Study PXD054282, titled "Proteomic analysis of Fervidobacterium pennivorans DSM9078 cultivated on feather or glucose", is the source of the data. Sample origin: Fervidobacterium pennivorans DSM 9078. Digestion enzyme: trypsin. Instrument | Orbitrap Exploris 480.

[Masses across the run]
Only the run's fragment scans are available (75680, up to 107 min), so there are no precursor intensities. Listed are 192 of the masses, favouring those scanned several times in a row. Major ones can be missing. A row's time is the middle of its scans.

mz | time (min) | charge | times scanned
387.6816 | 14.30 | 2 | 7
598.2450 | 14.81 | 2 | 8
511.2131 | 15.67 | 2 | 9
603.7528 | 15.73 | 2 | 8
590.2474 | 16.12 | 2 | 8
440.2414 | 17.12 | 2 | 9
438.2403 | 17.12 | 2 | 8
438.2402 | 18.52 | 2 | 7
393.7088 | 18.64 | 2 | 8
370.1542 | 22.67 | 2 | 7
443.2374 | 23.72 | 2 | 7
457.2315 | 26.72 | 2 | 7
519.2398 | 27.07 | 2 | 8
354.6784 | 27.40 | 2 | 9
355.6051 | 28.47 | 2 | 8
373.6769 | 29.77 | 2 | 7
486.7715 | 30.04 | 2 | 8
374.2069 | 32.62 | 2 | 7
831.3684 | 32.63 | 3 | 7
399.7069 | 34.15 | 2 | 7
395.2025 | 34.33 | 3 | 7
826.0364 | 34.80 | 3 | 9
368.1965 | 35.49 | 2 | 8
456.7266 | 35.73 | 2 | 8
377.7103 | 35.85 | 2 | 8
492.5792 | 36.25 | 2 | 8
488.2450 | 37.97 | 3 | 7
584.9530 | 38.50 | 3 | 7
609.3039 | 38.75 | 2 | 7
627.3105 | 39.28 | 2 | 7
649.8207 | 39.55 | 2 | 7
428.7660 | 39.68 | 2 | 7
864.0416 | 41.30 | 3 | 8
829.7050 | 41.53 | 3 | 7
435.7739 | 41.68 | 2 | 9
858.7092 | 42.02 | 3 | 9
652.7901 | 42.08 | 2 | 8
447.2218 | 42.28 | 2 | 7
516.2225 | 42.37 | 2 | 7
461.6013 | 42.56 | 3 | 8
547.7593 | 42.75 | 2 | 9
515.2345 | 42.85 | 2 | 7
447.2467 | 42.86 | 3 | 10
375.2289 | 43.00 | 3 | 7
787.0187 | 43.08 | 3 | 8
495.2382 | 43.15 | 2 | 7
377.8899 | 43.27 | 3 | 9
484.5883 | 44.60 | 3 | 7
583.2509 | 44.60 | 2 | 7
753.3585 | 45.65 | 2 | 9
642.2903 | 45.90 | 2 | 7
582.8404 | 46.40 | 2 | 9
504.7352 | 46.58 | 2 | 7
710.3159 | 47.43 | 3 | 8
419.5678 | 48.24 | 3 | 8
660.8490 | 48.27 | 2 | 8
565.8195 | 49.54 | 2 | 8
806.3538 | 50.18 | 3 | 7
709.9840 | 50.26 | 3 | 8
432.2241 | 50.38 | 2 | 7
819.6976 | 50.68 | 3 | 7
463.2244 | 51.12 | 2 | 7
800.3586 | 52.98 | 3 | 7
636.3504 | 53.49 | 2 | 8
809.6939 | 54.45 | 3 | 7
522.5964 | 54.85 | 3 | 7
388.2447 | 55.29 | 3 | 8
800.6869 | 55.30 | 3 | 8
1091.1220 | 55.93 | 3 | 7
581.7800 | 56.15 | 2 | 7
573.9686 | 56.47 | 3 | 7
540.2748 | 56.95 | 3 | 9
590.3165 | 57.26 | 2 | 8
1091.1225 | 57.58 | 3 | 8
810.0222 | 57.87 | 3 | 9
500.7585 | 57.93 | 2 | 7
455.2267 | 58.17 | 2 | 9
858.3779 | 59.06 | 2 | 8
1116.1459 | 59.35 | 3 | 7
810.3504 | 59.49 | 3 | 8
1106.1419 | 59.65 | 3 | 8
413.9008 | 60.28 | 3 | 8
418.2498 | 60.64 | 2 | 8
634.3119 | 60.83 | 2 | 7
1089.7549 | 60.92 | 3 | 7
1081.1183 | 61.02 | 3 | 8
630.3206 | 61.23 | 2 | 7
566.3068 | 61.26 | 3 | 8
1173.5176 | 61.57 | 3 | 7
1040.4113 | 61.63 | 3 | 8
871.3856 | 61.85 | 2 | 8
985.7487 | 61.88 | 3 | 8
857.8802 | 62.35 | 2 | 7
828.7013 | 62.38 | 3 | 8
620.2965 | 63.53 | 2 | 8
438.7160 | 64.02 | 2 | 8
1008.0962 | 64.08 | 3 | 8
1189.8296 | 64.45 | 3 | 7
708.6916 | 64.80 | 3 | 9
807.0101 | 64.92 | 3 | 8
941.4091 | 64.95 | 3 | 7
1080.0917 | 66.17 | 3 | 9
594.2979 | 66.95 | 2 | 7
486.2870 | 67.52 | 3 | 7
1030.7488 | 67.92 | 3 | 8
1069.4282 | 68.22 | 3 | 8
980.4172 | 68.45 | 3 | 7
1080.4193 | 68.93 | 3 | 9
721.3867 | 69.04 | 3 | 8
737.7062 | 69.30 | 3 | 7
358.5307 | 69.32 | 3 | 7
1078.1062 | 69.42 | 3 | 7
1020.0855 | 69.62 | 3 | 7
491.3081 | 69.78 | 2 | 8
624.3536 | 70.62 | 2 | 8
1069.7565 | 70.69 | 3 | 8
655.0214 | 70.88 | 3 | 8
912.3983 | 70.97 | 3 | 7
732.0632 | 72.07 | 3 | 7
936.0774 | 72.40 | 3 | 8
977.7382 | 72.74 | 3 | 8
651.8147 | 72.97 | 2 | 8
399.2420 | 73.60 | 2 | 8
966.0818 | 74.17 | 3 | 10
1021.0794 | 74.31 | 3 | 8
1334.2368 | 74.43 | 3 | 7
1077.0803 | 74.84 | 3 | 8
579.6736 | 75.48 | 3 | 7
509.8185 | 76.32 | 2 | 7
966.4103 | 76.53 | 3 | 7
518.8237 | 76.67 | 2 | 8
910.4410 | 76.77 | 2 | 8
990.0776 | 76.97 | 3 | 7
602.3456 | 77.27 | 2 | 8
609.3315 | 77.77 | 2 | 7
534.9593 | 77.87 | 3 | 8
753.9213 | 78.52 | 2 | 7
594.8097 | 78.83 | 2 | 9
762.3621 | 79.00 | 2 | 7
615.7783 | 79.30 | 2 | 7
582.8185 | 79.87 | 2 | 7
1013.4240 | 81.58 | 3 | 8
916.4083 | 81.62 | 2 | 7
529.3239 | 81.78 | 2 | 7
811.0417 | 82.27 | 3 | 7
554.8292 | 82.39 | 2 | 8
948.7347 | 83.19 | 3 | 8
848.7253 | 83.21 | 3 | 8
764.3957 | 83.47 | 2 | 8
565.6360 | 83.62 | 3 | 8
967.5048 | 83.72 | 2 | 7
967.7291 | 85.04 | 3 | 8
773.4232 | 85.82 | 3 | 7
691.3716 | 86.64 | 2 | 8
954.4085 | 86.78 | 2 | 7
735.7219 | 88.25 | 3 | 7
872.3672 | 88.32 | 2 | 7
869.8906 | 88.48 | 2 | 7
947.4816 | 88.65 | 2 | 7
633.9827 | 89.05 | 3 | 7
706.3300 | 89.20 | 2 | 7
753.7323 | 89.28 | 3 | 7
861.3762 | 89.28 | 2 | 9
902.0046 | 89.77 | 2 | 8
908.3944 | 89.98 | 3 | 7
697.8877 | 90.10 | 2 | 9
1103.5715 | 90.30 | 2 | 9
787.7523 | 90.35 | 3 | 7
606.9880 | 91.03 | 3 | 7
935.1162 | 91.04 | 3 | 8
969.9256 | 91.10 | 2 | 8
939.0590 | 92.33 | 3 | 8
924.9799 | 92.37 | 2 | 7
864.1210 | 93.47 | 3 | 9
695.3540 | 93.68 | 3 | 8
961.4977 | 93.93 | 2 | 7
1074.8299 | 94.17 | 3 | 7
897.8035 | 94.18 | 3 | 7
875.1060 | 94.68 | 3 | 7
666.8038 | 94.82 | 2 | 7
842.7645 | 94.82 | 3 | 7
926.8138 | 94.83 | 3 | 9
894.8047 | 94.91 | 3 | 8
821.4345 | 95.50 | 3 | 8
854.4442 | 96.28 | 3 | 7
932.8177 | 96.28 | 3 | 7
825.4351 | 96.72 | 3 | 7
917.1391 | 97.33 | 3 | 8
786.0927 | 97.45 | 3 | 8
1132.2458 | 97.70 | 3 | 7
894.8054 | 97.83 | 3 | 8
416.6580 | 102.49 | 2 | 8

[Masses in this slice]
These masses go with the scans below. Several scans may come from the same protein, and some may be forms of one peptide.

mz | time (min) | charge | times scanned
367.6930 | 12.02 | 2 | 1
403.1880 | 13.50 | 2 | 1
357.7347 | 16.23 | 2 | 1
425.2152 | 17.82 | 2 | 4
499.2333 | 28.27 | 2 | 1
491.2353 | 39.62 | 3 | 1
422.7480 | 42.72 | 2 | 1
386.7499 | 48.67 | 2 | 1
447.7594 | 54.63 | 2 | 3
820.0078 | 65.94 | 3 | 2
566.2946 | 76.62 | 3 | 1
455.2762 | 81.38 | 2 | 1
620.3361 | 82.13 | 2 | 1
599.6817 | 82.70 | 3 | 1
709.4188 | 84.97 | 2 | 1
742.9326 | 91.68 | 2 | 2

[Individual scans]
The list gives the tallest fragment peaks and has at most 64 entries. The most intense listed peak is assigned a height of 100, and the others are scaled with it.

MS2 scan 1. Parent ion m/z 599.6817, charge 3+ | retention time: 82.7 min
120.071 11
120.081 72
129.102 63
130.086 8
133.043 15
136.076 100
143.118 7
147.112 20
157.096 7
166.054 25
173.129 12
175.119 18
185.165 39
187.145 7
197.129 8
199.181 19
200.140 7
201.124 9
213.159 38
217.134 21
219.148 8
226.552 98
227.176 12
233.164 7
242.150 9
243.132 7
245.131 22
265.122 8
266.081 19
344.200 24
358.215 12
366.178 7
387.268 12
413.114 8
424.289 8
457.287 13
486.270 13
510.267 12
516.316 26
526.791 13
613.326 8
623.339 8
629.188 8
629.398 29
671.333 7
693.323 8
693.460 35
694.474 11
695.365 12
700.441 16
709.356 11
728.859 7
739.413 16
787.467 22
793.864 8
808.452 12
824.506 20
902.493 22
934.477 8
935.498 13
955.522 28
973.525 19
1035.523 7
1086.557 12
ID: KPVVVGLMADSALEVIR
Estimated probability: 99%
Protein: tetrahydrofolate synthase (Ferpe_0757, H9UBI2)
Peak labels: 175.119 is y1 | 387.268 is y3 | 424.289 is b4 | 516.316 is y4 | 629.398 is y5 | 693.460 is b7 | 700.441 is y6 | 787.467 is y7 | 824.506 is b8 | 902.493 is y8 | 955.522 is y9-H2O | 973.525 is y9 | 1086.557 is y10-H2O

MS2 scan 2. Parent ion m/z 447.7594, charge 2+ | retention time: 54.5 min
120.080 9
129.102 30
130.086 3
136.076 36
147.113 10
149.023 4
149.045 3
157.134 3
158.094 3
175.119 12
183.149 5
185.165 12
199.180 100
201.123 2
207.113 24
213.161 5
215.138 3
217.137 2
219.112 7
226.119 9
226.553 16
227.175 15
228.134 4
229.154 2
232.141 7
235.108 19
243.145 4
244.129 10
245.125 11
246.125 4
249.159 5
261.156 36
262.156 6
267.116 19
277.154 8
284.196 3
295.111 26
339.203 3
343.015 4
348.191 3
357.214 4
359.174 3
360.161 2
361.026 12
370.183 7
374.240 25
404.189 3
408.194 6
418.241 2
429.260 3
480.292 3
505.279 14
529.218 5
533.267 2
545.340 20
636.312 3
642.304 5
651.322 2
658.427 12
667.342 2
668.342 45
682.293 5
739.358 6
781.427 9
ID: ILYVQMK
Estimated probability: 55%
Protein: DEAD/DEAH box helicase (ENT78_11050, A0A7V4KFA4), if the peptide is right
Peak labels: 129.102 is y1-H2O | 130.086 is y1-NH3 | 136.076 is Y immonium | 147.113 is y1 | 199.180 is a2 | 227.175 is b2 | 359.174 is internal VQM | 505.279 is y4 | 651.322 is y5-NH3 | 668.342 is y5 | 781.427 is y6

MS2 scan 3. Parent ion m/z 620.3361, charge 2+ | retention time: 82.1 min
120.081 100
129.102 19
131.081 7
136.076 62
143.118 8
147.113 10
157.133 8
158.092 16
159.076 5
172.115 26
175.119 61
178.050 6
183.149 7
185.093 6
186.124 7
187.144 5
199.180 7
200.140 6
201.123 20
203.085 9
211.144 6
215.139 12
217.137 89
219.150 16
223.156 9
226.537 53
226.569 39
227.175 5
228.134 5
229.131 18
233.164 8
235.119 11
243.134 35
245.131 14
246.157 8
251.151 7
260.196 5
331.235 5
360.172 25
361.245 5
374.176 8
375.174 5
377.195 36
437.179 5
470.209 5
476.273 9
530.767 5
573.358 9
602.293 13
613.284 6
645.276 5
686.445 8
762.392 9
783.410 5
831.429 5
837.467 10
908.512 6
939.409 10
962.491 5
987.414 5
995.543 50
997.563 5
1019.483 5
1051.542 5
ID: MISATFLDTLK
Estimated probability: 99%
Protein: tetrahydrofolate synthase (Ferpe_0757, H9UBI2)
Peak labels: 120.081 is F immonium | 129.102 is y1-H2O | 147.113 is y1 | 217.137 is a2 | 245.131 is b2 | 260.196 is y2 | 361.245 is y3 | 476.273 is y4 | 837.467 is y7 | 908.512 is y8 | 995.543 is y9

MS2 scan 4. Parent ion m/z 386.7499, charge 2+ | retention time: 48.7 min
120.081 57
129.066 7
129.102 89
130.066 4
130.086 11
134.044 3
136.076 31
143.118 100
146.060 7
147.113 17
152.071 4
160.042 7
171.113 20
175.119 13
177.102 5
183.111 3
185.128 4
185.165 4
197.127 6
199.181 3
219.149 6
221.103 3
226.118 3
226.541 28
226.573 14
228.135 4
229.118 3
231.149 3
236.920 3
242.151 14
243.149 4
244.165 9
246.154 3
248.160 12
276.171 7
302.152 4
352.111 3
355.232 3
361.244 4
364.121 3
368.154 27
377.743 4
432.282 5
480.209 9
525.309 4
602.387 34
ID: GIGLALTK
Estimated probability: 98%
Protein: Short-chain dehydrogenase (Ferpe_1478, H9UDF4)
Peak labels: 129.102 is y1-H2O | 130.086 is y1-NH3 | 143.118 is a2 | 147.113 is y1 | 171.113 is b2 | 228.135 is b3 | 242.151 is internal GLA | 248.160 is y2 | 355.232 is internal IGLA | 361.244 is y3 | 377.743 is prec-H2O++ | 432.282 is y4 | 602.387 is y6

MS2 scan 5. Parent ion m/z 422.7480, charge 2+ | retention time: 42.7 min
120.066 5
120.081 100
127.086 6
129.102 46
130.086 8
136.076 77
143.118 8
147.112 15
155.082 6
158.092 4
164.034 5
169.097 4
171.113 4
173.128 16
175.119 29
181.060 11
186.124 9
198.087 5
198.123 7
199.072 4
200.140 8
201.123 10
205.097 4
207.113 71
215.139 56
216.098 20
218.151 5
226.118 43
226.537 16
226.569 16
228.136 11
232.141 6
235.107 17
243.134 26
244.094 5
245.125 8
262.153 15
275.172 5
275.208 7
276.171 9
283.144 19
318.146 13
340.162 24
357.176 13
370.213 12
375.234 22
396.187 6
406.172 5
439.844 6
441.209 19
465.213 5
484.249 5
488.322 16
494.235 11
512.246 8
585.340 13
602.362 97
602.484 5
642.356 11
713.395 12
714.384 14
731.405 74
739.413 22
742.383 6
ID: IENLLSR
Estimated probability: 98%
Protein: tetrahydrofolate synthase (Ferpe_0757, H9UBI2)
Peak labels: 158.092 is y1-NH3 | 175.119 is y1 | 215.139 is a2 | 243.134 is b2 | 245.125 is y2-NH3 | 262.153 is y2 | 357.176 is b3 | 375.234 is y3 | 488.322 is y4 | 585.340 is y5-NH3 | 602.362 is y5 | 713.395 is y6-H2O | 714.384 is y6-NH3 | 731.405 is y6

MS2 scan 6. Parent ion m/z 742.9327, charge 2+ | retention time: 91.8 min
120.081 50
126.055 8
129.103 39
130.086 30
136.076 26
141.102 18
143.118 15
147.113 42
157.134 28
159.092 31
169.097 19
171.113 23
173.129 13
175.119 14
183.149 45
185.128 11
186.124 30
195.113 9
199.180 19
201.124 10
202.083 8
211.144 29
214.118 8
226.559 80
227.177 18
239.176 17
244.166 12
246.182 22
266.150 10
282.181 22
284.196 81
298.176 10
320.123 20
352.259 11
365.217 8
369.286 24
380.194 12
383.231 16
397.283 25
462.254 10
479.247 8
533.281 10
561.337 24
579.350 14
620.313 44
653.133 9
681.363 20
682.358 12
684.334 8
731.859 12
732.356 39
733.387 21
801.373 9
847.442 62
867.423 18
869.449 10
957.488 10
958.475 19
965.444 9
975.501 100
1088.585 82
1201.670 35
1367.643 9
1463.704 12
ID: IGILLQNISATWR
Estimated probability: 99%
Protein: Probable membrane transporter protein (Ferpe_0876, H9UBU7)
Peak labels: 143.118 is a2 | 159.092 is W immonium | 171.113 is b2 | 175.119 is y1 | 284.196 is b3 | 369.286 is a4 | 397.283 is b4 | 479.247 is y8-H2O++ | 533.281 is y4 | 620.313 is y5 | 847.442 is y7 | 957.488 is y8-H2O | 958.475 is y8-NH3 | 975.501 is y8 | 1088.585 is y9 | 1201.670 is y10

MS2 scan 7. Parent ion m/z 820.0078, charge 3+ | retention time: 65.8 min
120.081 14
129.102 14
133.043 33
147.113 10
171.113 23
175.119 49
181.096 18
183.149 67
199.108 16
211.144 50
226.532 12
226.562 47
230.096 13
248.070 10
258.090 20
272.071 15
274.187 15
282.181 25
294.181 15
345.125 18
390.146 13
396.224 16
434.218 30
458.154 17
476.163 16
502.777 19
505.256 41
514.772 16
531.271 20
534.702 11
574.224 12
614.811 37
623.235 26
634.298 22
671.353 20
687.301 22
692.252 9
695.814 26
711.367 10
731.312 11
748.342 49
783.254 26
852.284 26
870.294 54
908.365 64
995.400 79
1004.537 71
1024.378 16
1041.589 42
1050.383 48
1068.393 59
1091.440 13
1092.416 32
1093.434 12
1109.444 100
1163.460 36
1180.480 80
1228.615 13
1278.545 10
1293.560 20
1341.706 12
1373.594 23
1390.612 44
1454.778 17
ID: no peptide assigned

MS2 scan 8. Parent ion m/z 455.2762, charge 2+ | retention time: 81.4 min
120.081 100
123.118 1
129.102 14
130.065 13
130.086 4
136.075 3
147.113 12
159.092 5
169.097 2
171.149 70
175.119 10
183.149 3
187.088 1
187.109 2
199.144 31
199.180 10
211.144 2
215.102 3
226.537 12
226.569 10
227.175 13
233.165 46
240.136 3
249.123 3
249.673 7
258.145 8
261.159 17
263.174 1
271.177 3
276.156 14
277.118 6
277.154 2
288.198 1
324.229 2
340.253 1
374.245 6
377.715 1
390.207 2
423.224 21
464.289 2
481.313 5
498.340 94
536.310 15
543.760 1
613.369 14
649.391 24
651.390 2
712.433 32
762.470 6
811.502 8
ID: FLIIFEK
Estimated probability: 99%
Protein: Ribosomal RNA small subunit methyltransferase G (rsmG, H9UF05)
Peak labels: 120.081 is F immonium | 129.102 is y1-H2O | 130.086 is y1-NH3 | 147.113 is y1 | 199.180 is internal LI-CO | 227.175 is internal LI | 233.165 is a2 | 249.123 is internal FE-CO | 258.145 is y2-H2O | 261.159 is b2 | 276.156 is y2 | 277.118 is internal FE | 374.245 is b3 | 423.224 is y3 | 536.310 is y4 | 649.391 is y5 | 762.470 is y6

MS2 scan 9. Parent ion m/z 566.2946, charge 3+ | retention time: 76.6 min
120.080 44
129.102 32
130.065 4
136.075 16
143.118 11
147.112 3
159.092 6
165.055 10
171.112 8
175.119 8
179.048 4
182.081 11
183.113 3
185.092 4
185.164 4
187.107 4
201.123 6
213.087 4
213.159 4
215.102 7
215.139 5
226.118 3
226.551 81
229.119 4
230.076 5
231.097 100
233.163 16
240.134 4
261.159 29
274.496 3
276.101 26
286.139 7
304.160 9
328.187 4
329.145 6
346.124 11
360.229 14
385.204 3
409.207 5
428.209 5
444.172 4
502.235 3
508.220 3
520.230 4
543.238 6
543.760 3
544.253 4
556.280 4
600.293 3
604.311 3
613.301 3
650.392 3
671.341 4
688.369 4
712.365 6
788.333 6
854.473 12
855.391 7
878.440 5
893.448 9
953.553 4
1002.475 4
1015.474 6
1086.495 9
ID: LGLDVIAGGIHMTDER
Estimated probability: 90%
Protein: Periplasmic component of amino acid ABC-type transporter/signal transduction system (Ferpe_0222, H9UA30)
Peak labels: 143.118 is a2 | 171.112 is b2 | 175.119 is y1 | 304.160 is y2 | 520.230 is y4 | 600.293 is y11++ | 788.333 is y6 | 1086.495 is y10

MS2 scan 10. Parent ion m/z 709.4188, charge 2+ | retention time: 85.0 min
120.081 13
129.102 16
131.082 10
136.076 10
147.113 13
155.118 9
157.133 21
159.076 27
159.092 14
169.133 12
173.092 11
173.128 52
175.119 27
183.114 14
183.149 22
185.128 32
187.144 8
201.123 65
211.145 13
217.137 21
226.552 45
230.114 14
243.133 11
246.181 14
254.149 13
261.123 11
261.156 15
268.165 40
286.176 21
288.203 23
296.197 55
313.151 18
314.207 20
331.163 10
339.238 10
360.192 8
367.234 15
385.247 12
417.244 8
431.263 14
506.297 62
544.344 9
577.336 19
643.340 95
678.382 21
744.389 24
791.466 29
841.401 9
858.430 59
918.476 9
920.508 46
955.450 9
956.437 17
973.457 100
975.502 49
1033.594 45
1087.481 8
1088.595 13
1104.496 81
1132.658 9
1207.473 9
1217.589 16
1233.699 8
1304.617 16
ID: IATVLELTAPYVK
Estimated probability: 99%
Protein: Ribosomal RNA small subunit methyltransferase G (rsmG, H9UF05)
Peak labels: 129.102 is y1-H2O | 136.076 is Y immonium | 147.113 is y1 | 157.133 is a2 | 185.128 is b2 | 246.181 is y2 | 268.165 is b3-H2O | 286.176 is b3 | 296.197 is internal TVL-H2O | 314.207 is internal TVL | 360.192 is internal PYV | 367.234 is b4-H2O | 385.247 is b4 | 506.297 is y4 | 577.336 is y5 | 678.382 is y6 | 791.466 is y7 | 920.508 is y8 | 1033.594 is y9 | 1132.658 is y10 | 1233.699 is y11
Apparently also in the isolation window: SAATLGGWMLGINK (2+, m/z 709.88): 159.076 is b2 | 230.114 is b3 | 261.156 is y2 | 331.163 is b4 | 431.263 is y4 | 544.344 is y5 | 975.502 is y9 | 1088.595 is y10

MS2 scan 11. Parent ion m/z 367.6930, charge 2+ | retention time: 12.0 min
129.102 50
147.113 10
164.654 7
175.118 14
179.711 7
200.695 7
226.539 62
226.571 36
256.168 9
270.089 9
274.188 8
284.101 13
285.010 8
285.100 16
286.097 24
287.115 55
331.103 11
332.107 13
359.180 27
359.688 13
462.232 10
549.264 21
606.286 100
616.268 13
ID: KGSTGER
Estimated probability: 98%
Protein: Periplasmic component of amino acid ABC-type transporter/signal transduction system (Ferpe_0222, H9UA30)
Peak labels: 175.118 is y1 | 359.180 is prec-NH3++ | 462.232 is y4 | 549.264 is y5 | 606.286 is y6

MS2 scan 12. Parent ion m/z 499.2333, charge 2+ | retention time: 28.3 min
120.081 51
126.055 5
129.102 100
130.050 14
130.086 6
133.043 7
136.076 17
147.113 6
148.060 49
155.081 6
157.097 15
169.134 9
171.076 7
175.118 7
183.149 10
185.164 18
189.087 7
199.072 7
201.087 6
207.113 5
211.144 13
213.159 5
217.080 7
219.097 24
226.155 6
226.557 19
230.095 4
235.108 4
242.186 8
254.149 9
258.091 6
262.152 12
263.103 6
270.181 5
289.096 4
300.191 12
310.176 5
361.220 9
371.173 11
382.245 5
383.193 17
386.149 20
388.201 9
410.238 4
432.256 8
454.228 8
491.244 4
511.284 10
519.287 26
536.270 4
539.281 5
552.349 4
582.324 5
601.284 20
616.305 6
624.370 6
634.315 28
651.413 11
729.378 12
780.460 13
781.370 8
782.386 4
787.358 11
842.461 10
ID: ESFDSAVSR
Estimated probability: 99%
Protein: Ribosomal RNA small subunit methyltransferase G (rsmG, H9UF05)
Peak labels: 120.081 is F immonium | 175.118 is y1 | 189.087 is a2 | 199.072 is b2-H2O | 217.080 is b2 | 262.152 is y2 | 361.220 is y3 | 432.256 is y4 | 519.287 is y5 | 616.305 is y6-H2O | 634.315 is y6

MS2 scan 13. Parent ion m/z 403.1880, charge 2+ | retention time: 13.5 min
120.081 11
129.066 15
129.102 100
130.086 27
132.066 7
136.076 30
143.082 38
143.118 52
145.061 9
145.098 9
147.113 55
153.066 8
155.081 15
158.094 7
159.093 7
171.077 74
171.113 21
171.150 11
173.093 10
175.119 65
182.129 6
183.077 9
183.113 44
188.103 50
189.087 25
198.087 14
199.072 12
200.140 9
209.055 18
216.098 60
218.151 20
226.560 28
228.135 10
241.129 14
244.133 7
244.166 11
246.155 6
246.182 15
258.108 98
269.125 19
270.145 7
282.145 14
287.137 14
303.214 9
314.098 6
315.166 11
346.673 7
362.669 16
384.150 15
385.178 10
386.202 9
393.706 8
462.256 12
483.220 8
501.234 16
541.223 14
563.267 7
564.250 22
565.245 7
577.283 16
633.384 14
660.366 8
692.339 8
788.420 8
ID: unidentified

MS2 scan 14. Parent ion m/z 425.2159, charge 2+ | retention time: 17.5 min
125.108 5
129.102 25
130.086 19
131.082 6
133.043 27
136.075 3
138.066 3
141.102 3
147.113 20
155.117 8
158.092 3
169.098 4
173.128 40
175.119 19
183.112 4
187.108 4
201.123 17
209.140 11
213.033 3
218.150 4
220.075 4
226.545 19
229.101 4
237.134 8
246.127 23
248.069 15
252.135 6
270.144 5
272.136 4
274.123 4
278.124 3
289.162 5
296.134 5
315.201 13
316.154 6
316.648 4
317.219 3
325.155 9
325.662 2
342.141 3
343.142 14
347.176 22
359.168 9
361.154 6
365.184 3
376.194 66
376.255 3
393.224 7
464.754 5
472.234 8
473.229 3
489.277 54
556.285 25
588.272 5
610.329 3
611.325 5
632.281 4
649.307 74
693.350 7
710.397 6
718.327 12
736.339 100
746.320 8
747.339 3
ID: LSC(cam)LGGSR
Estimated probability: 99%
Peak labels: 133.043 is C(cam) immonium | 158.092 is y1-NH3 | 173.128 is a2 | 175.119 is y1 | 183.112 is b2-H2O | 201.123 is b2 | 220.075 is internal SC(cam)-CO | 246.127 is internal C(cam)L-CO | 248.069 is internal SC(cam) | 274.123 is internal C(cam)L | 316.154 is y6-H2O++ | 316.648 is y6-NH3++ | 325.155 is y6++ | 343.142 is b3-H2O | 359.168 is y4-NH3 | 361.154 is b3 | 376.194 is y4 | 489.277 is y5 | 632.281 is y6-NH3 | 649.307 is y6 | 718.327 is y7-H2O | 736.339 is y7

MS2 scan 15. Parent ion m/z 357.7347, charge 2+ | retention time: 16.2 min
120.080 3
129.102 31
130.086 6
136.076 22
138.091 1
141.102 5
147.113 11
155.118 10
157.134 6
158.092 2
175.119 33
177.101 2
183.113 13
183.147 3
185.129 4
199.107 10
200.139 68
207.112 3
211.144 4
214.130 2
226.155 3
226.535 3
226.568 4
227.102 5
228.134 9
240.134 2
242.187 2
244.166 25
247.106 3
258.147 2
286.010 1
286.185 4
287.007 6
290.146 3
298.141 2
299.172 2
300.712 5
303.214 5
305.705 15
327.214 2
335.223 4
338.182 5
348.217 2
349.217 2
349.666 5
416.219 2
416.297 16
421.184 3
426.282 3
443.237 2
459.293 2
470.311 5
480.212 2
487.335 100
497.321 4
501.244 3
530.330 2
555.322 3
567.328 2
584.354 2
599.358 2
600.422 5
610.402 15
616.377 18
ID: GGIARIK
Estimated probability: 90%
Protein: DEAD/DEAH box helicase (ENT78_11050, A0A7V4KFA4)
Peak labels: 129.102 is y1-H2O | 130.086 is y1-NH3 | 147.113 is y1 | 157.134 is internal IA-CO | 185.129 is internal IA | 200.139 is a3 | 228.134 is b3 | 242.187 is y2-H2O | 299.172 is b4 | 300.712 is y5++ | 349.217 is prec-NH3++ | 416.297 is y3 | 470.311 is y4-NH3 | 487.335 is y4 | 600.422 is y5

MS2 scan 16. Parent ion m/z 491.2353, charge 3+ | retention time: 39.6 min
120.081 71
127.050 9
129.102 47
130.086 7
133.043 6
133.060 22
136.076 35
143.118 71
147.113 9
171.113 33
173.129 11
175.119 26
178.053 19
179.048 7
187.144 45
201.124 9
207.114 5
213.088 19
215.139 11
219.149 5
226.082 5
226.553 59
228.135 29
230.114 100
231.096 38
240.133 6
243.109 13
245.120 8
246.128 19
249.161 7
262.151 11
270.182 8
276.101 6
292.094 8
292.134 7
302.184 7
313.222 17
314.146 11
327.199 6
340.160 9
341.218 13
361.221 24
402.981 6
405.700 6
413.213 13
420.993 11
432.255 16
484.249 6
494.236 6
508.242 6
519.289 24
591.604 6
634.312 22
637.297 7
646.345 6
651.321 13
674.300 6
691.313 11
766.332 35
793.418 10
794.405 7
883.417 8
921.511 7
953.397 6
Compared with scan 12, this peptide measures about 474.23 Da heavier. Recurring here: scan 12's y1, y2, y3, y4, y5 and y6. Shifted by that mass: scan 12's b2 to 691.313 (b6 here).
ID: GNFRESFDSAVSR
Estimated probability: 99%
Protein: Ribosomal RNA small subunit methyltransferase G (rsmG, H9UF05)
Peak labels: 120.081 is F immonium | 175.119 is y1 | 245.120 is y2-NH3 | 262.151 is y2 | 361.221 is y3 | 432.255 is y4 | 519.289 is y5 | 634.312 is y6 | 674.300 is b6-NH3 | 691.313 is b6 | 953.397 is b8

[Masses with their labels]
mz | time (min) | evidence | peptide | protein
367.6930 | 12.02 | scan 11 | KGSTGER | Periplasmic component of amino acid ABC-type transporter/signal transduction system (H9UA30)
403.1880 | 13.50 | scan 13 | unknown | -
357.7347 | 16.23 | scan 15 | GGIARIK | DEAD/DEAH box helicase (A0A7V4KFA4)
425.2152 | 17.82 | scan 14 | LSC(cam)LGGSR | -
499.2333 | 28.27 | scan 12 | ESFDSAVSR | rsmG
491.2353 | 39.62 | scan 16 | GNFRESFDSAVSR | rsmG
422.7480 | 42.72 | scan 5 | IENLLSR | tetrahydrofolate synthase (H9UBI2)
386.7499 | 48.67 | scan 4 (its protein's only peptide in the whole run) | GIGLALTK | Short-chain dehydrogenase (H9UDF4) (rests on one peptide)
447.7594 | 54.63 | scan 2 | ILYVQMK (uncertain) | DEAD/DEAH box helicase (A0A7V4KFA4), if the peptide is right
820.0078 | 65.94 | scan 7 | unknown | -
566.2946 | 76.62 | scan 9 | LGLDVIAGGIHMTDER | Periplasmic component of amino acid ABC-type transporter/signal transduction system (H9UA30)
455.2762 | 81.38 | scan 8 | FLIIFEK | rsmG
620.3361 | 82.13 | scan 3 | MISATFLDTLK | tetrahydrofolate synthase (H9UBI2)
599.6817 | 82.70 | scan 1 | KPVVVGLMADSALEVIR | tetrahydrofolate synthase (H9UBI2)
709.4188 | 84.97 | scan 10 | IATVLELTAPYVK | rsmG
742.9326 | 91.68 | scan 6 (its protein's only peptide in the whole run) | IGILLQNISATWR | Probable membrane transporter protein (H9UBU7) (rests on one peptide)

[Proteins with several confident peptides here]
- Scans 1, 3 and 5: 3 peptides of tetrahydrofolate synthase (Ferpe_0757, H9UBI2). These scans cover residues 1-11, 29-35 and 197-213 of its 436 residues.
- Scans 8, 10, 12 and 16: 4 peptides of Ribosomal RNA small subunit methyltransferase G (rsmG, H9UF05). These scans cover residues 112-124, 129-141 and 186-192 of its 213 residues.
- Scans 9 and 11: 2 peptides of Periplasmic component of amino acid ABC-type transporter/signal transduction system (Ferpe_0222, H9UA30). These scans cover residues 81-96 and 134-140 of its 240 residues.